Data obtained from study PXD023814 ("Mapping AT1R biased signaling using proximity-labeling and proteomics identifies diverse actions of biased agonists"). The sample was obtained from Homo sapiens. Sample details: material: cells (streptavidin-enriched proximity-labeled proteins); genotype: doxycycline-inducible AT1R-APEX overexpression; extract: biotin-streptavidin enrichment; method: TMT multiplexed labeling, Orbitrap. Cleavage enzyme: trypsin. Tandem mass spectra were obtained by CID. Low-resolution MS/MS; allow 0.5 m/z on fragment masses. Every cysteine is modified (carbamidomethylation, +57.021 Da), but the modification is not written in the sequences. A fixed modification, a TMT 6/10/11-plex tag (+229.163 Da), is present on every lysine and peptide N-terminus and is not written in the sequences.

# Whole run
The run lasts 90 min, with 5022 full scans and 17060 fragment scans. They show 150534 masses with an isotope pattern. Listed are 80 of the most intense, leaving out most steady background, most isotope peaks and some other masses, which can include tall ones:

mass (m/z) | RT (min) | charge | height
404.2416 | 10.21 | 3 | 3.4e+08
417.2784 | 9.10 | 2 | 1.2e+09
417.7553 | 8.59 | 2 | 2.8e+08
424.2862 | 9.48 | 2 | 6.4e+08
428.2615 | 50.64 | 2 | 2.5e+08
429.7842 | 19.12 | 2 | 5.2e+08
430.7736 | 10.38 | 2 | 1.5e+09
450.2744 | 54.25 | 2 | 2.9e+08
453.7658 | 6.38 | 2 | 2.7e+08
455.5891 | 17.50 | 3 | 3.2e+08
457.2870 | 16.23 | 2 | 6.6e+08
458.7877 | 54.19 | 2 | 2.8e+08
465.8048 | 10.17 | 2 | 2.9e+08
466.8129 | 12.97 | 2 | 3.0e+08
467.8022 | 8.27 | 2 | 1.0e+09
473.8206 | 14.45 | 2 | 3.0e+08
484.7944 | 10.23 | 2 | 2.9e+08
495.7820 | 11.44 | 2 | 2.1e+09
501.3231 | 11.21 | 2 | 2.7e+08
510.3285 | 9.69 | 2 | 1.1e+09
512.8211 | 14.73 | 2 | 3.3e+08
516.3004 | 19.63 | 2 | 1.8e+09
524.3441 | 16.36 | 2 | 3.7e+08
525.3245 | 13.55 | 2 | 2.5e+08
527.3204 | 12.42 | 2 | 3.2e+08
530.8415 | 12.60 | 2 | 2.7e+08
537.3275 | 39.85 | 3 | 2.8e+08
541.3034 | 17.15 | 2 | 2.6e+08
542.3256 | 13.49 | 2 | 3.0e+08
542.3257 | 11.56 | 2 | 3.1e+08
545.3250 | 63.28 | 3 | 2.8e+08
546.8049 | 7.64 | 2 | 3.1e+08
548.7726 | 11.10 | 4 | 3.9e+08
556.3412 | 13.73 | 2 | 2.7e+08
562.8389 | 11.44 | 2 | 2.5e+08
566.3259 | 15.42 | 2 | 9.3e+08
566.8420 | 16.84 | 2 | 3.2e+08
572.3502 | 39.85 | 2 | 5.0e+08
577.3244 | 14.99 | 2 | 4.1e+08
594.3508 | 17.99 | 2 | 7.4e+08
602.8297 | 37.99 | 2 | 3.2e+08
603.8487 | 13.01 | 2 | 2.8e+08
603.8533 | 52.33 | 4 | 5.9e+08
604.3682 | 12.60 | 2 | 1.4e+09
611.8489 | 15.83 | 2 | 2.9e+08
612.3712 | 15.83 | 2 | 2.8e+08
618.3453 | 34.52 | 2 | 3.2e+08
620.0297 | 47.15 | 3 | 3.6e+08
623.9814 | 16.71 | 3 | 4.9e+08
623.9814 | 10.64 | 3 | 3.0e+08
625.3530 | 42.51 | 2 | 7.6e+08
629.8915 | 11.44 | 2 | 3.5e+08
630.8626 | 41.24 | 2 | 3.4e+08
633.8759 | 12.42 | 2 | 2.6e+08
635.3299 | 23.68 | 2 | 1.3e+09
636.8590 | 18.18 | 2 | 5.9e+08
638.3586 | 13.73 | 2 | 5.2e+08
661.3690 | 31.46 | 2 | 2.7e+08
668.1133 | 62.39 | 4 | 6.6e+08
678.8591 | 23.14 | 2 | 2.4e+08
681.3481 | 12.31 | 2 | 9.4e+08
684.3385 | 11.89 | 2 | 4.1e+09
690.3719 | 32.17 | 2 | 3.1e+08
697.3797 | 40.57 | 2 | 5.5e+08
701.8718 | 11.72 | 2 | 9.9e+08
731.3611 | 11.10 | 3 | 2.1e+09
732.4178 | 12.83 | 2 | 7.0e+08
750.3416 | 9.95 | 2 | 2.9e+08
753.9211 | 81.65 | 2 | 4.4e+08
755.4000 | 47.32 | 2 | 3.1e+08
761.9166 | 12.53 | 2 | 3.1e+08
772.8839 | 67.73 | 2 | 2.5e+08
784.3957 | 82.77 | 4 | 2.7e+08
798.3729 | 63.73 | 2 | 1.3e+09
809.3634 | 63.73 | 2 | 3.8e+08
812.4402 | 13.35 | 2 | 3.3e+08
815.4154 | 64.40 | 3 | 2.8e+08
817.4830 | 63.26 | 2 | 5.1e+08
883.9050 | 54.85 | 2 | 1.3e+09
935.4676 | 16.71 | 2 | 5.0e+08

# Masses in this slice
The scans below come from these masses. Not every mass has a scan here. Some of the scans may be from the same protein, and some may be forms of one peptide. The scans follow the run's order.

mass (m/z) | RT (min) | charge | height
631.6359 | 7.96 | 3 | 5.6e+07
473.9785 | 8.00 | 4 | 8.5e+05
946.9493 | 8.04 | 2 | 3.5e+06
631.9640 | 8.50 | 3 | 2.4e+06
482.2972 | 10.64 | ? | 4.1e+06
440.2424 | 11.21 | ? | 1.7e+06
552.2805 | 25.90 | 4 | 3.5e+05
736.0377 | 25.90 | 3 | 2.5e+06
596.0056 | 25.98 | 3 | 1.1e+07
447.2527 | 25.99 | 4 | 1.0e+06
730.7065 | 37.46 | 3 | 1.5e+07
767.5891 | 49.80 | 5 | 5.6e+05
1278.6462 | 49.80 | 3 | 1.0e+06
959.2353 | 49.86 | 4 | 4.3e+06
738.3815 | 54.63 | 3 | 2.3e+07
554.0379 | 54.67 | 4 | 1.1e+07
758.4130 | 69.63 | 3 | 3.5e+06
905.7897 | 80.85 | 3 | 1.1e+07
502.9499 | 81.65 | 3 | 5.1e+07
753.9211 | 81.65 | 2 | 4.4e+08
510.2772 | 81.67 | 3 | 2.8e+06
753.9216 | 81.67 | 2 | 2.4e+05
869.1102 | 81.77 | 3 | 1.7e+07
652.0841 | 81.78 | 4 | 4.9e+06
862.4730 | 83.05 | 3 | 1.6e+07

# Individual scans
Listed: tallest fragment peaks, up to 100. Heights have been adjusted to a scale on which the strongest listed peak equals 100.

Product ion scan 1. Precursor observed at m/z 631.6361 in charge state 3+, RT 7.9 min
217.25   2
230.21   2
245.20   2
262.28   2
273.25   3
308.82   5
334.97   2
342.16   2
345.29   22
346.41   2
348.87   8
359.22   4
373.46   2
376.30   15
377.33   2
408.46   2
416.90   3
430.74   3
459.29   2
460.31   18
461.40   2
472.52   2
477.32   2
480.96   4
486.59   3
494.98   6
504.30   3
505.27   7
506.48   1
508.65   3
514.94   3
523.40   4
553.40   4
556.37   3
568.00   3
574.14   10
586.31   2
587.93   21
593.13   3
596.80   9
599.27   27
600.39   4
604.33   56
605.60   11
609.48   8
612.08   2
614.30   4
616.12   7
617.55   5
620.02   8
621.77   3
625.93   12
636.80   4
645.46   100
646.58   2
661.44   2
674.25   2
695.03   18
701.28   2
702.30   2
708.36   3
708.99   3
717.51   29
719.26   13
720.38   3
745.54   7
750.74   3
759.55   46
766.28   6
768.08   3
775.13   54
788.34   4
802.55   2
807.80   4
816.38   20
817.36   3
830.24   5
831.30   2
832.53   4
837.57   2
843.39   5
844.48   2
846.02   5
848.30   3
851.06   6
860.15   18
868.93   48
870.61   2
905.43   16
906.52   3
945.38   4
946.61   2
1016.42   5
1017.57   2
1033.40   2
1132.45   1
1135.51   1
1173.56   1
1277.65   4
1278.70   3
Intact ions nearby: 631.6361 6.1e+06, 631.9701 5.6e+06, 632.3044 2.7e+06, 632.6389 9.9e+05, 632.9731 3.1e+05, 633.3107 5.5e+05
Putative peptide: DDRPFQGEDVENSR [99%]
Protein: Afadin (AFDN, P55196)
Peak labels: 245.20: y2-17 | 345.29: b1 | 359.22: y3-17 | 376.30: y3 | 377.33: y3 M+1 | 460.31: b2 | 461.40: b2 M+1 | 505.27: y4 | 523.40: b7^2 | 587.93: b8^2 | 599.27: b3-17 | 600.39: b3-17 M+1 | 604.33: y5 | 625.93: precursor-18^3 | 645.46: b9^2 | 695.03: b10^2 | 717.51: y12^2 | 719.26: y6 | 720.38: y6 M+1 | 759.55: b11^2 | 775.13: y13^2 | 816.38: b12^2 | 848.30: y7 | 860.15: b13^2 | 905.43: y8 | 906.52: y8 M+1 | 1277.65: y11 | 1278.70: y11 M+1

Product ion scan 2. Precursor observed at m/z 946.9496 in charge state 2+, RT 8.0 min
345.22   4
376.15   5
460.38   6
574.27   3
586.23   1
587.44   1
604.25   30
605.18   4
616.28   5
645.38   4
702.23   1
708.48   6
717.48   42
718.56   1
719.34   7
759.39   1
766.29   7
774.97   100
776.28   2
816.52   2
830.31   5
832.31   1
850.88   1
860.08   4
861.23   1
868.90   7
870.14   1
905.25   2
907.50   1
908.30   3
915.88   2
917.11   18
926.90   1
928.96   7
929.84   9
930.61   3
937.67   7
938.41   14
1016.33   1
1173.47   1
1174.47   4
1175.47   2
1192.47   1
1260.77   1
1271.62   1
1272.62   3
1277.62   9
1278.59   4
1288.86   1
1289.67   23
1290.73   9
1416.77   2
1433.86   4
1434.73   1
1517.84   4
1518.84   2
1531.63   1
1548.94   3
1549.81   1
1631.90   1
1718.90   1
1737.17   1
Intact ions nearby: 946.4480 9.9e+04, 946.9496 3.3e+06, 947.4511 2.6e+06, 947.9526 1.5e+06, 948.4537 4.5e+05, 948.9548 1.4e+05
Same neutral mass as scan 1, at another charge and at about the same time. Shared peaks include scan 1's b13^2, y3, y5, y6, y8, y11, y12^2 and y13^2.
Putative peptide: DDRPFQGEDVENSR [99%]
Protein: Afadin (AFDN, P55196)
Peak labels: 345.22: b1 | 376.15: y3 | 460.38: b2 | 604.25: y5 | 605.18: y5 M+1 | 616.28: b3 | 645.38: b9^2 | 708.48: y12-18^2 | 717.48: y12^2 | 719.34: y6 | 774.97: y13^2 | 830.31: y7-18 | 860.08: b13^2 | 905.25: y8 | 1174.47: b8 | 1175.47: b8 M+1 | 1272.62: b9-17 | 1277.62: y11 | 1278.59: y11 M+1 | 1289.67: b9 | 1290.73: b9 M+1 | 1433.86: y12 | 1434.73: y12 M+1 | 1517.84: b11 | 1518.84: b11 M+1 | 1548.94: y13 | 1549.81: y13 M+1

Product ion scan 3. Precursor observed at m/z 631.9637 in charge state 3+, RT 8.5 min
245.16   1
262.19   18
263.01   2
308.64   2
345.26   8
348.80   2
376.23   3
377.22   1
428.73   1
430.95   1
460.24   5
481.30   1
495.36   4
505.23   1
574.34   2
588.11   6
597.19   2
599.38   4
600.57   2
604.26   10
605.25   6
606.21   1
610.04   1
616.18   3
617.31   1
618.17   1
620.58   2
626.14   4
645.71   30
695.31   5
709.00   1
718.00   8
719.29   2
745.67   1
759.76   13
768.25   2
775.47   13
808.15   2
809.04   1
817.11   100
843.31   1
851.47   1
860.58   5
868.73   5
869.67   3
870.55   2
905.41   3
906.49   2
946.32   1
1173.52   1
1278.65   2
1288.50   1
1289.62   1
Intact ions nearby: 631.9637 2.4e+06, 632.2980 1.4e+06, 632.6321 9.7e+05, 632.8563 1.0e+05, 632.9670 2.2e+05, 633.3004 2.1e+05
Relative to scan 1, the neutral mass is about 0.98 Da heavier. Recurring here: scan 1's b2, b9^2, b11^2, y3, y5, y8, y12^2 and y13^2.
Putative peptide: DDRPFQ(deam)GEDVENSR [95%]
Protein: Afadin (AFDN, P55196)
Peak labels: 262.19: y2 | 345.26: b1 | 376.23: y3 | 377.22: y3 M+1 | 460.24: b2 | 495.36: b6^2 | 599.38: b3-17 | 600.57: b3-17 M+1 | 604.26: y5 | 626.14: precursor-18^3 | 645.71: b9^2 | 718.00: y12^2 | 759.76: b11^2 | 775.47: y13^2 | 817.11: b12^2 | 905.41: y8 | 906.49: y8 M+1

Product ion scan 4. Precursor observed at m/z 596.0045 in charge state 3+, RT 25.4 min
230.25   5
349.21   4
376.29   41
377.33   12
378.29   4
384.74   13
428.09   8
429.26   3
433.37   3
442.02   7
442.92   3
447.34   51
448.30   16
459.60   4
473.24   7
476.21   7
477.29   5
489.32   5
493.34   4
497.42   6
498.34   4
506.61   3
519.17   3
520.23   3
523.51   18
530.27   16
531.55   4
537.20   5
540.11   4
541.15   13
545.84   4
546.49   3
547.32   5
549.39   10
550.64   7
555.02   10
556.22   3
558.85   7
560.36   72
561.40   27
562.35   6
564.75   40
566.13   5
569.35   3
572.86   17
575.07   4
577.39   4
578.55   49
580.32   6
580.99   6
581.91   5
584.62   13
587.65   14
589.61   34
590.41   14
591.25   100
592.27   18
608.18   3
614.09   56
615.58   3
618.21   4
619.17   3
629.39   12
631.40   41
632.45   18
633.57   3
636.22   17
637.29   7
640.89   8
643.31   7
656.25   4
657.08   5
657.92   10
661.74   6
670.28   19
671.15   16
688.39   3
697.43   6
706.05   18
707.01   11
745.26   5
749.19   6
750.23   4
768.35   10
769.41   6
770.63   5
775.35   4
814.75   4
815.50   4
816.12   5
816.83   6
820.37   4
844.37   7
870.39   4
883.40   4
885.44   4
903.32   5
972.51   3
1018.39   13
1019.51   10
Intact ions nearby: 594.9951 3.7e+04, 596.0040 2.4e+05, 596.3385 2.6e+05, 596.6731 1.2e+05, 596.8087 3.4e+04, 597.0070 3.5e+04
Putative peptide: FVDPSQDHALAK [90%]
Protein: Afadin (AFDN, P55196)
Peak labels: 349.21: a1 | 376.29: y1 | 377.33: y1 M+1 | 384.74: y5^2 | 447.34: y2 | 476.21: b2 | 560.36: y3 | 561.40: y3 M+1 | 578.55: b8^2 | 591.25: b3 | 592.27: b3 M+1 | 614.09: b9^2 | 631.40: y4 | 632.45: y4 M+1 | 670.28: b10^2 or b4-18 | 688.39: b4 | 706.05: b11^2 | 768.35: y5 | 769.41: y5 M+1 | 775.35: b5 | 883.40: y6 | 1018.39: b7 | 1019.51: b7 M+1

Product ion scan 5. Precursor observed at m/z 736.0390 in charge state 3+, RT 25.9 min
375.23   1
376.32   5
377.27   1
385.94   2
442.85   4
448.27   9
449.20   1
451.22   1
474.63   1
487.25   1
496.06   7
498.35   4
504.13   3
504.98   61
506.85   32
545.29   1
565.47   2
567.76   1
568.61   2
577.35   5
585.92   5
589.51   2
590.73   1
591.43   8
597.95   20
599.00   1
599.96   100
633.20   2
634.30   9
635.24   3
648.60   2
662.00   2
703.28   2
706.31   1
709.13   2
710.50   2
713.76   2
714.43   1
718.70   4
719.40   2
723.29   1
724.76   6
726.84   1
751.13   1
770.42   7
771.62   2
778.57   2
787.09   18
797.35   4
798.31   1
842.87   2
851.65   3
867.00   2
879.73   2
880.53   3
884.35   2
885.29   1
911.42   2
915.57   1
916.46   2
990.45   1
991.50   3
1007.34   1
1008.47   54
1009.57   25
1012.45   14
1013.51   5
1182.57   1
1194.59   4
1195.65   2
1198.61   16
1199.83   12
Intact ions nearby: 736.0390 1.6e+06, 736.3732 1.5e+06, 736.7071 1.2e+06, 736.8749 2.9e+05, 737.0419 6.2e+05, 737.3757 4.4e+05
Putative peptide: M(ox)APPQNQWPNYEEK [99%]
Protein: Afadin (AFDN, P55196)
Peak labels: 376.32: y1 | 448.27: b2 | 449.20: b2 M+1 | 504.98: y6^2 | 506.85: b7^2 | 597.95: y7^2 | 599.96: b8^2 | 634.30: y3 | 635.24: y3 M+1 | 662.00: y8^2 | 770.42: b5 | 787.09: b11^2 | 797.35: y4 | 798.31: y4 M+1 | 884.35: b6 | 885.29: b6 M+1 | 911.42: y5 | 991.50: y6-17 | 1008.47: y6 | 1009.57: y6 M+1 | 1012.45: b7 | 1013.51: b7 M+1 | 1194.59: y7 | 1195.65: y7 M+1 | 1198.61: b8

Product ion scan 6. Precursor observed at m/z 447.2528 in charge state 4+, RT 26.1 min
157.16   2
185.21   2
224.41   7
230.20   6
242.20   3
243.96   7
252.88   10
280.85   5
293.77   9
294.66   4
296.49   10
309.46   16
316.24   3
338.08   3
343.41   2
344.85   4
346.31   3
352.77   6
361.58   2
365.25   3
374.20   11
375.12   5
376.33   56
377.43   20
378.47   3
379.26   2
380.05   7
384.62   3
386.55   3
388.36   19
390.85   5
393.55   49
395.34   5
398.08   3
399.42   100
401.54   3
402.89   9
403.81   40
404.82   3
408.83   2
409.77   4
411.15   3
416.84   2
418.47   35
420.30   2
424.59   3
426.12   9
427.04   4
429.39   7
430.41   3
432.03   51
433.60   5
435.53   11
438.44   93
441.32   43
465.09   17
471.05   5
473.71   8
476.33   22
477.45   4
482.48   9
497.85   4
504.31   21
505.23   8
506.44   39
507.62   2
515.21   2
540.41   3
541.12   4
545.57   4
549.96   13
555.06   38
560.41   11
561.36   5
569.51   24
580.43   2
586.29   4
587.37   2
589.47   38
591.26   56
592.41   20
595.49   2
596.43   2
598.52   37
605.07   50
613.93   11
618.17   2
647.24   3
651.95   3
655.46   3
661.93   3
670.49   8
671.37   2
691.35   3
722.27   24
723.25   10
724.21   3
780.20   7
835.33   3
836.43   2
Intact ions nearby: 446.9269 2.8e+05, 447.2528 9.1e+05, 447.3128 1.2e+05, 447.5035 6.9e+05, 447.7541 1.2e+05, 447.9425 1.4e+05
The same neutral mass as scan 4, in a different charge state. Recurring here: that scan's b2, b3, b9^2, y1 and y3.
Putative peptide: FVDPSQDHALAK [99%]
Protein: Afadin (AFDN, P55196)
Peak labels: 376.33: y1 | 377.43: y1 M+1 | 388.36: b5^2 | 399.42: y9^3 | 476.33: b2 | 477.45: b2 M+1 | 506.44: y7^2 | 549.96: y8^2 | 560.41: y3 | 561.36: y3 M+1 | 569.51: b8-18^2 | 591.26: b3 | 592.41: b3 M+1 | 598.52: y9^2 | 605.07: b9-18^2 | 613.93: b9^2

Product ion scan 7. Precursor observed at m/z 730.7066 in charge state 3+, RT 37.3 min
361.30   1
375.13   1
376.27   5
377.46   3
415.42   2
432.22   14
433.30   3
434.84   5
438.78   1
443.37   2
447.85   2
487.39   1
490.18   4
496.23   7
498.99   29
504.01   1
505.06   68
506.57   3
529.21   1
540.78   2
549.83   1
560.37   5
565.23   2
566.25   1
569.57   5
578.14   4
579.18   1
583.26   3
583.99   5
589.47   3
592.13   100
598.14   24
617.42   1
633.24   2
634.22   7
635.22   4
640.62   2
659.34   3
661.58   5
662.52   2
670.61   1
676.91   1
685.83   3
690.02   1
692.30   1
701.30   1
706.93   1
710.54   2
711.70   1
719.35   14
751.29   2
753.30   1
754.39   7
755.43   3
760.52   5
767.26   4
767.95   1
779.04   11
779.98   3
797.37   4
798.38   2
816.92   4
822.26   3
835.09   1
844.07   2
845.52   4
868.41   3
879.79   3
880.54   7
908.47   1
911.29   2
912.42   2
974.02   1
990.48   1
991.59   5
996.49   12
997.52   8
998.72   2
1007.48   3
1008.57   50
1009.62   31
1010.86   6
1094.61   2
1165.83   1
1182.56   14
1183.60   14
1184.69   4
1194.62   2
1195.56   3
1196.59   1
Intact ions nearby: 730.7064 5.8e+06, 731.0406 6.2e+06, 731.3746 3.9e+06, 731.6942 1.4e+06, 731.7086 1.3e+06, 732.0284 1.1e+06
Relative to scan 5, the neutral mass is about 16.00 Da lighter. Shared peaks include that scan's y1, y4, y6, y7 and y7^2. Shifted by that mass, divided by the ion's charge: scan 5's b2 to 432.22, b5 to 754.39, b6 to 868.41, b7 to 996.49, b7^2 to 498.99.
Putative peptide: MAPPQNQWPNYEEK [99%]
Protein: Afadin (AFDN, P55196)
Peak labels: 376.27: y1 | 432.22: b2 | 433.30: b2 M+1 | 498.99: b7^2 | 505.06: y6^2 or y2 | 592.13: b8^2 | 598.14: y7^2 | 719.35: y9^2 | 754.39: b5 | 755.43: b5 M+1 | 779.04: b11^2 | 797.37: y4 | 798.38: y4 M+1 | 868.41: b6 | 996.49: b7 | 997.52: b7 M+1 | 1008.57: y6 | 1009.62: y6 M+1 | 1182.56: b8 | 1194.62: y7

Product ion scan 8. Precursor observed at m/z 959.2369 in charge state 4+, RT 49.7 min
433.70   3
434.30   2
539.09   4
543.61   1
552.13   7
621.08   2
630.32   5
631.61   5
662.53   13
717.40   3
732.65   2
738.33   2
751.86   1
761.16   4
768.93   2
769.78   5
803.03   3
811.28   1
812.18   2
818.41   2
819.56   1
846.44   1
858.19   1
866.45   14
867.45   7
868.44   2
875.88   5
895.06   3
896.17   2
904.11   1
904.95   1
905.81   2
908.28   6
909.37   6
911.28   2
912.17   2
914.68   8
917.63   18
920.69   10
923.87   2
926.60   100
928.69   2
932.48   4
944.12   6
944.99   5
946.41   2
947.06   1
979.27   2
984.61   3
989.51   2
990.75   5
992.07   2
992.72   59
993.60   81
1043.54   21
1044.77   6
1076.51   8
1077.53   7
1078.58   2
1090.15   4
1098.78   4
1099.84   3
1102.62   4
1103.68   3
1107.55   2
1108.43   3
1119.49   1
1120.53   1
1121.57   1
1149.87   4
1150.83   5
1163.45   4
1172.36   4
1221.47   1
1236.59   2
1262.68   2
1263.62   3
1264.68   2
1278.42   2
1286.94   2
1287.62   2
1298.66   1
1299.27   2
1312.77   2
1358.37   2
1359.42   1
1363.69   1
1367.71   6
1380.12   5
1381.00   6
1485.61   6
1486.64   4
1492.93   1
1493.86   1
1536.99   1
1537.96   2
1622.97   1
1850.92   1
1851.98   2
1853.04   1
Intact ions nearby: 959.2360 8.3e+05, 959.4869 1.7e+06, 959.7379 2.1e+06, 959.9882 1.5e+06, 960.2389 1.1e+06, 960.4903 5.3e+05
Putative peptide: ITSVSTGNLCTEEQTPPPRPEAYPIPTQTYTR [99%]
Protein: Afadin (AFDN, P55196)
Peak labels: 433.70: y7^2 | 630.32: b4 | 717.40: b5 | 768.93: y13^2 | 818.41: b6 | 819.56: b6 M+1 | 866.45: y7 | 867.45: y7 M+1 | 944.12: y16^2 | 989.51: b8 | 992.72: y17^2 | 1076.51: y9 | 1077.53: y9 M+1 | 1102.62: b9 | 1103.68: b9 M+1

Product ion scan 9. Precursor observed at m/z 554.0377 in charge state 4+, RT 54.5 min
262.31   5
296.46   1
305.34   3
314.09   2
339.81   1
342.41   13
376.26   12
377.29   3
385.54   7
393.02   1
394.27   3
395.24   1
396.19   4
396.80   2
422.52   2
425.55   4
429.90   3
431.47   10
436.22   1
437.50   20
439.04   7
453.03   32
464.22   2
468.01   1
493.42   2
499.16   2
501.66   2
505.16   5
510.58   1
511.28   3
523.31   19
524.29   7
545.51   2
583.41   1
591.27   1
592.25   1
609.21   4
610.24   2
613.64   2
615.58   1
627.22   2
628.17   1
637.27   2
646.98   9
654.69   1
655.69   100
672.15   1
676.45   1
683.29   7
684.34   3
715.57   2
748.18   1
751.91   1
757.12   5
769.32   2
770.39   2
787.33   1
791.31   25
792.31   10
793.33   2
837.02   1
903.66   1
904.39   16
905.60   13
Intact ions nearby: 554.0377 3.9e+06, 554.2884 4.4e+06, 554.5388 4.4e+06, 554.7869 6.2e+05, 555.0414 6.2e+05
Putative peptide: YAPDDIPNINSTCFK [99%]
Protein: Afadin (AFDN, P55196)
Peak labels: 262.31: y2^2 | 342.41: y3^2 | 376.26: y1 | 377.29: y1 M+1 | 453.03: b6^2 | 464.22: b2 | 523.31: y2 | 524.29: y2 M+1 | 655.69: y9^2 | 683.29: y3 | 684.34: y3 M+1 | 791.31: b5 | 792.31: b5 M+1 | 904.39: b6

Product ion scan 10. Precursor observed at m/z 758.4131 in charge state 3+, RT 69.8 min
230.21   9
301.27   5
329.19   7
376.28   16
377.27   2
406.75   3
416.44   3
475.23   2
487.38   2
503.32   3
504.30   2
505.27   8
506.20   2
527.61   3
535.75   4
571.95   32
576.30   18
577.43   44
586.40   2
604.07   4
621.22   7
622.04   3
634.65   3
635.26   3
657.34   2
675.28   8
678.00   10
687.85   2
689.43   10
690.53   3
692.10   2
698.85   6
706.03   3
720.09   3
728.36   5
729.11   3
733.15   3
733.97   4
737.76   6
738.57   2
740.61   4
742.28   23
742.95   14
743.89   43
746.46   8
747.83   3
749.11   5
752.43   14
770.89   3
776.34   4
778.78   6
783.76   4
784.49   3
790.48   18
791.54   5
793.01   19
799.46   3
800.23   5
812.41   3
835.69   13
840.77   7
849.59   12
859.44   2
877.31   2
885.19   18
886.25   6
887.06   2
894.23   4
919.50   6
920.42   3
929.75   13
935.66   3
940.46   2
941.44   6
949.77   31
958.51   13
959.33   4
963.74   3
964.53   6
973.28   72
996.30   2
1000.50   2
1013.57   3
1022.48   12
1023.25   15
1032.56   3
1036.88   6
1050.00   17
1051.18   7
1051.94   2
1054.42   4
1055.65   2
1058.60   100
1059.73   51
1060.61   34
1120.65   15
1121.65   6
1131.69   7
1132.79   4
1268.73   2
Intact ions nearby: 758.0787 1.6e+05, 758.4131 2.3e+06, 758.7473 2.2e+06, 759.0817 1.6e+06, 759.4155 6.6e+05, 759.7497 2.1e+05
Putative peptide: unidentified

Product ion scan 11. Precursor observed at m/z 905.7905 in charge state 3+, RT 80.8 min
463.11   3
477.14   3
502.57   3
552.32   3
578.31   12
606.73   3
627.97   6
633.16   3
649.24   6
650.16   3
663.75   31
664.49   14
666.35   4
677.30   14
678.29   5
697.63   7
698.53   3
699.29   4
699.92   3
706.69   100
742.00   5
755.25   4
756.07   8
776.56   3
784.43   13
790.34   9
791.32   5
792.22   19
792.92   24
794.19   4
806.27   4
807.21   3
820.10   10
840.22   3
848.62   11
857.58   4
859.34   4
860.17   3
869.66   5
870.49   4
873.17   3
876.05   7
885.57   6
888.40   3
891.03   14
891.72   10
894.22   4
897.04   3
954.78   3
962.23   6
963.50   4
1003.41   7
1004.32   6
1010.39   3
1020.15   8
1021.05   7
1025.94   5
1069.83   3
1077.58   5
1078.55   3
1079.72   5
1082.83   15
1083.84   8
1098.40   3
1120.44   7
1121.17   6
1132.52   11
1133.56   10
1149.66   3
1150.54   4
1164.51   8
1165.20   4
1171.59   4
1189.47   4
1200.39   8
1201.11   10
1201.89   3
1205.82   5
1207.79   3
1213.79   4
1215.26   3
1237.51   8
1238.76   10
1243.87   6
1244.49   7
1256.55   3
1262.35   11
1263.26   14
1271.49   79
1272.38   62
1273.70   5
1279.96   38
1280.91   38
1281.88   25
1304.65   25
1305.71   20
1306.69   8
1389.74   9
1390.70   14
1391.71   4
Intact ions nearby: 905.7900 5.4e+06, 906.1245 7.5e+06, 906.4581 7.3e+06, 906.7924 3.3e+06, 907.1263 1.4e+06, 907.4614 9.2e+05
Putative peptide: SCTVLNVEGDALGAGLLQNYVDR, carrying a sodium ion in place of a proton (+21.982 Da) at an undetermined site [40%]
Protein: Neutral amino acid transporter B(0) (SLC1A5, Q15758), if the peptide is right
Peak labels: 477.14: b2 | 552.32: y4 | 578.31: b3 | 663.75: b10^2 | 666.35: y5 | 677.30: b4 | 678.29: b4 M+1 | 784.43: b13^2 | 790.34: b5 | 791.32: b5 M+1 | 792.22: y15^2 | 820.10: b14^2 | 848.62: b15^2 | 963.50: y18^2 | 1020.15: y19^2 | 1077.58: y9 | 1078.55: y9 M+1 | 1082.83: b19^2 | 1132.52: b8 | 1164.51: b20^2 | 1171.59: b9-18 | 1189.47: b9 | 1200.39: y22^2 | 1262.35: b22-18^2 | 1271.49: b22^2 | 1389.74: y13

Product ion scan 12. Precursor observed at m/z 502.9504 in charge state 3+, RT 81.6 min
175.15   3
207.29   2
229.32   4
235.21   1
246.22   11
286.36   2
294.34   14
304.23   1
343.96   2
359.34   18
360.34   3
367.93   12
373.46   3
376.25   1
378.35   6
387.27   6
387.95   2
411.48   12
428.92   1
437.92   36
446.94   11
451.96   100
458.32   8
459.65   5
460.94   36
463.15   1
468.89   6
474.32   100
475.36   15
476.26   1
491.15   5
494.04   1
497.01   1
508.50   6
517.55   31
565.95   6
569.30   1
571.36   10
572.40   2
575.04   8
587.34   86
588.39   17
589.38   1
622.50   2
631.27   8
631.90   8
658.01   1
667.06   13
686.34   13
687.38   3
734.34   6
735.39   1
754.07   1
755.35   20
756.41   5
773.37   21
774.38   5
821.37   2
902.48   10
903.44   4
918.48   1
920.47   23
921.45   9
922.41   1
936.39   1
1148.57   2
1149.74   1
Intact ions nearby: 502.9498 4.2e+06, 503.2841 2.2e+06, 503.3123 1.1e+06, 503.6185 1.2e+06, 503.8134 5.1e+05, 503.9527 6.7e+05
Putative peptide: EVLDSFLDLAR [99%]
Protein: Neutral amino acid transporter B(0) (SLC1A5, Q15758)
Peak labels: 175.15: y1 | 246.22: y2 | 294.34: y5^2 | 367.93: y6^2 | 378.35: b5-18^2 | 387.27: b5^2 | 411.48: y7^2 | 451.96: b6-18^2 | 458.32: b2 | 459.65: y8-18^2 | 460.94: b6^2 | 468.89: y8^2 | 474.32: y4 | 475.36: y4 M+1 | 508.50: b7-18^2 | 517.55: b7^2 | 571.36: b3 | 572.40: b3 M+1 | 575.04: y10^2 or b8^2 | 587.34: y5 | 588.39: y5 M+1 | 622.50: b9-18^2 | 631.27: b9^2 | 667.06: b10^2 | 686.34: b4 | 687.38: b4 M+1 | 734.34: y6 | 735.39: y6 M+1 | 755.35: b5-18 | 756.41: b5-18 M+1 | 773.37: b5 | 774.38: b5 M+1 | 821.37: y7 | 902.48: b6-18 | 903.44: b6-18 M+1 | 920.47: b6 | 921.45: b6 M+1

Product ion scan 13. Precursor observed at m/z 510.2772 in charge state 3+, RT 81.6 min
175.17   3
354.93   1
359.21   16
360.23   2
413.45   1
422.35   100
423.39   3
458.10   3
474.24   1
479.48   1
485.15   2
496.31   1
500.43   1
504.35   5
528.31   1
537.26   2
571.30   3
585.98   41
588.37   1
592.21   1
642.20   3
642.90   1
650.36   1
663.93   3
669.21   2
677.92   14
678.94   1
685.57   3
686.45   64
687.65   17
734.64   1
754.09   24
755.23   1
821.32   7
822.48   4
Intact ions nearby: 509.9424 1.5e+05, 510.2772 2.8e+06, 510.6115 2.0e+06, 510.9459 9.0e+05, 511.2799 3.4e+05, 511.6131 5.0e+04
Against scan 12, this peptide measures about 21.98 Da heavier. The peaks in common include scan 12's b2, b3, b4 and y1. Shifted by that mass, divided by the ion's charge: that scan's b9^2 to 642.20, b10^2 to 677.92, y7^2 to 422.35.
Putative peptide: EVLDSFLDLAR with a sodium ion in place of a proton (+21.982 Da) (unlocalised) [90%]
Protein: Neutral amino acid transporter B(0) (SLC1A5, Q15758)
Peak labels: 175.17: y1 | 359.21: y3 or b1 | 422.35: y7^2 | 458.10: b2 | 504.35: precursor-18^3 | 571.30: b3 | 585.98: y10^2 or b8^2 | 642.20: b9^2 | 677.92: b10^2 | 686.45: b4

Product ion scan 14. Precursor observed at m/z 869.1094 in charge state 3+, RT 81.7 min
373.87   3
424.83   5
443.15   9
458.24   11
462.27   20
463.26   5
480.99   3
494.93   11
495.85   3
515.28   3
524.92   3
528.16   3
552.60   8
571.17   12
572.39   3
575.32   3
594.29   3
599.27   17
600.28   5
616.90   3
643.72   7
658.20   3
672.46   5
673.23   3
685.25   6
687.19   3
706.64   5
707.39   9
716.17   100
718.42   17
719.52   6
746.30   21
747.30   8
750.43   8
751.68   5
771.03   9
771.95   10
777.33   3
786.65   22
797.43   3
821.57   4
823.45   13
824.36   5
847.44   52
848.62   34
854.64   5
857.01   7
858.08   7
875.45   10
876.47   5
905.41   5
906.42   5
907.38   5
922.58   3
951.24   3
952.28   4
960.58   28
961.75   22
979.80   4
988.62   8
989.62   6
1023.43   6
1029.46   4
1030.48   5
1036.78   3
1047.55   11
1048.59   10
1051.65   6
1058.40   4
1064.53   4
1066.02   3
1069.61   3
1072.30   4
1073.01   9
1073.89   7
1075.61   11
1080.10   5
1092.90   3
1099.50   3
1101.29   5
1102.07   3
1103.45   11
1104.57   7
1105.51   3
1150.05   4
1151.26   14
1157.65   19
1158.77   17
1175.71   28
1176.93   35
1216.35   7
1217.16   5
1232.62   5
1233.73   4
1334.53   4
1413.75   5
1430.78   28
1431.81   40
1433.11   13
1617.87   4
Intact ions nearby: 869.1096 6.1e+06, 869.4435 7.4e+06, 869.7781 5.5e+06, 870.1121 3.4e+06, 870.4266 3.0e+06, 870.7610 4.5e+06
Putative peptide: LDLFEISQPTEDLEFHGVMR [99%]
Protein: Afadin (AFDN, P55196)
Peak labels: 458.24: b2 | 462.27: y4 | 463.26: y4 M+1 | 494.93: y8^2 | 599.27: y5 | 600.28: y5 M+1 | 616.90: y10^2 | 716.17: y12^2 | 718.42: b4 | 719.52: b4 M+1 | 746.30: y6 | 747.30: y6 M+1 | 771.03: y13-18^2 | 823.45: y14^2 | 847.44: b5 | 848.62: b5 M+1 | 875.45: y7 | 876.47: y7 M+1 | 960.58: b6 | 961.75: b6 M+1 | 988.62: y8 | 989.62: y8 M+1 | 1047.55: b7 | 1073.01: b16^2 | 1103.45: y9 | 1104.57: y9 M+1 | 1157.65: b8-18 | 1158.77: b8-18 M+1 | 1175.71: b8 | 1232.62: y10 | 1233.73: y10 M+1 | 1430.78: y12 | 1617.87: b12

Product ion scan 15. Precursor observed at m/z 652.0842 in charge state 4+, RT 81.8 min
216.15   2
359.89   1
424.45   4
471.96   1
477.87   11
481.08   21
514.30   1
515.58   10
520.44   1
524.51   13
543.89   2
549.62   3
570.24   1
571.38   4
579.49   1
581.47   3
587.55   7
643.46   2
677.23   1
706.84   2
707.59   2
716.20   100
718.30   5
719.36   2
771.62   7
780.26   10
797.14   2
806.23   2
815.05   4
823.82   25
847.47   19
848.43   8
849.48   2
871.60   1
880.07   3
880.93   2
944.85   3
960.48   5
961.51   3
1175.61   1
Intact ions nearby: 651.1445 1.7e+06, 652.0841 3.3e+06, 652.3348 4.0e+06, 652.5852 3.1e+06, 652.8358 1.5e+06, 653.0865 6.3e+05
The same neutral mass as scan 14, in a different charge state and at about the same time. Recurring here: that scan's b4, b5, b6, b8, y12^2 and y14^2.
Putative peptide: LDLFEISQPTEDLEFHGVMR [90%]
Protein: Afadin (AFDN, P55196)
Peak labels: 477.87: y12^3 | 481.08: b6^2 | 524.51: b7^2 | 571.38: b3 | 706.84: y12-18^2 | 716.20: y12^2 | 718.30: b4 | 719.36: b4 M+1 | 780.26: y13^2 | 823.82: y14^2 | 847.47: b5 | 848.43: b5 M+1 | 880.07: y15^2 | 944.85: y16^2 | 960.48: b6 | 961.51: b6 M+1 | 1175.61: b8

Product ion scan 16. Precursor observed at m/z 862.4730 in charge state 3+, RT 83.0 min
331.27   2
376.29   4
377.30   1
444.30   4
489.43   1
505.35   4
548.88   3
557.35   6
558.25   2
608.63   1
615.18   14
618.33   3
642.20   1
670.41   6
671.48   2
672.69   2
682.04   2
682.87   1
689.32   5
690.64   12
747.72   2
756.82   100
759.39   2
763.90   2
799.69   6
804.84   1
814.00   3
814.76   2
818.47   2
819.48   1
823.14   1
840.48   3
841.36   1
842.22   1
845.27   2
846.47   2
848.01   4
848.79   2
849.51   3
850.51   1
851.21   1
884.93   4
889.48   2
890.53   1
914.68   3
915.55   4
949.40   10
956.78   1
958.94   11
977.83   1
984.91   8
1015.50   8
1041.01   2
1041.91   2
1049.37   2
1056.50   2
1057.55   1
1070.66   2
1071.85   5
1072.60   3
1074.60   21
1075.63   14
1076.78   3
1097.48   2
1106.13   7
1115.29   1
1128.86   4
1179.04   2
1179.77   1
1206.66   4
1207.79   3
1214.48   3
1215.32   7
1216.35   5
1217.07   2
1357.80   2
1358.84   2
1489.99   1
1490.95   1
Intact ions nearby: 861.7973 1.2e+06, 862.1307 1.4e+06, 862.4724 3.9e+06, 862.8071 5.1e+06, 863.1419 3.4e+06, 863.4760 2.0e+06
Putative peptide: TILLSTTDPADFAVAEALEK plus a sodium ion in place of a proton (+21.982 Da), site not determined [90%]
Protein: Afadin (AFDN, P55196)
Peak labels: 376.29: y1 | 377.30: y1 M+1 | 444.30: b2 | 505.35: y2 | 557.35: b3 | 558.25: b3 M+1 | 618.33: y3 | 670.41: b4 | 689.32: y4 | 690.64: b11^2 | 756.82: y12^2 | 763.90: b12^2 | 814.00: y13^2 | 818.47: y5 | 819.48: y5 M+1 | 889.48: y6 | 890.53: y6 M+1 | 949.40: y16-18^2 or b16^2 | 958.94: y16^2 | 984.91: b17^2 | 1015.50: y17^2 | 1041.01: b18^2 | 1074.60: b8 | 1075.63: b8 M+1 | 1206.66: y9 | 1207.79: y9 M+1

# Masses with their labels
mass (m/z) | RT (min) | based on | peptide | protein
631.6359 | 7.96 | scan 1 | DDRPFQGEDVENSR | AFDN
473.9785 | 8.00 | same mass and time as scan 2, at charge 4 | DDRPFQGEDVENSR | AFDN
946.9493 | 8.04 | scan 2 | DDRPFQGEDVENSR | AFDN
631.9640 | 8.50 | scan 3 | DDRPFQ(deam)GEDVENSR | AFDN
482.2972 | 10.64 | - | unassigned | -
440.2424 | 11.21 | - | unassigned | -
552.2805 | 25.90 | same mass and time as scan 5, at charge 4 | M(ox)APPQNQWPNYEEK | AFDN
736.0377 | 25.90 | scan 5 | M(ox)APPQNQWPNYEEK | AFDN
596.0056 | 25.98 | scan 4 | FVDPSQDHALAK | AFDN
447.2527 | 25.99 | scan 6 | FVDPSQDHALAK | AFDN
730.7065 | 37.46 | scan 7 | MAPPQNQWPNYEEK | AFDN
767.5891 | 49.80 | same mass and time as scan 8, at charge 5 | ITSVSTGNLCTEEQTPPPRPEAYPIPTQTYTR | AFDN
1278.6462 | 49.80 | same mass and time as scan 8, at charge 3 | ITSVSTGNLCTEEQTPPPRPEAYPIPTQTYTR | AFDN
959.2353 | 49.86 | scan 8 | ITSVSTGNLCTEEQTPPPRPEAYPIPTQTYTR | AFDN
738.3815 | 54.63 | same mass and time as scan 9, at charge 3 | YAPDDIPNINSTCFK | AFDN
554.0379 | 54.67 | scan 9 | YAPDDIPNINSTCFK | AFDN
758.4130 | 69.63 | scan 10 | unassigned | -
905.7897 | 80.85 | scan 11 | SCTVLNVEGDALGAGLLQNYVDR, carrying a sodium ion in place of a proton (+21.982 Da) at an undetermined site (only a guess) | SLC1A5, if the peptide is right
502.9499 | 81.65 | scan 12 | EVLDSFLDLAR | SLC1A5
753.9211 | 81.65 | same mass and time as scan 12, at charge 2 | EVLDSFLDLAR | SLC1A5
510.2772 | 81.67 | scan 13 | EVLDSFLDLAR with a sodium ion in place of a proton (+21.982 Da); the site is not settled | SLC1A5
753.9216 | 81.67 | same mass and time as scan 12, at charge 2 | EVLDSFLDLAR | SLC1A5
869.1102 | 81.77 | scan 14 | LDLFEISQPTEDLEFHGVMR | AFDN
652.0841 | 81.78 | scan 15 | LDLFEISQPTEDLEFHGVMR | AFDN
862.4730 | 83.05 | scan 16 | TILLSTTDPADFAVAEALEK plus a sodium ion in place of a proton (+21.982 Da), site not determined | AFDN

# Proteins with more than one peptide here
- Scans 1, 2, 3, 4, 5, 6, 7, 8, 9, 14, 15 and 16: 7 peptides of Afadin (AFDN, P55196). These scans cover residues 25-44, 184-197, 265-284, 499-510, 858-872, 1197-1228 and 1242-1255 of its 1824 residues.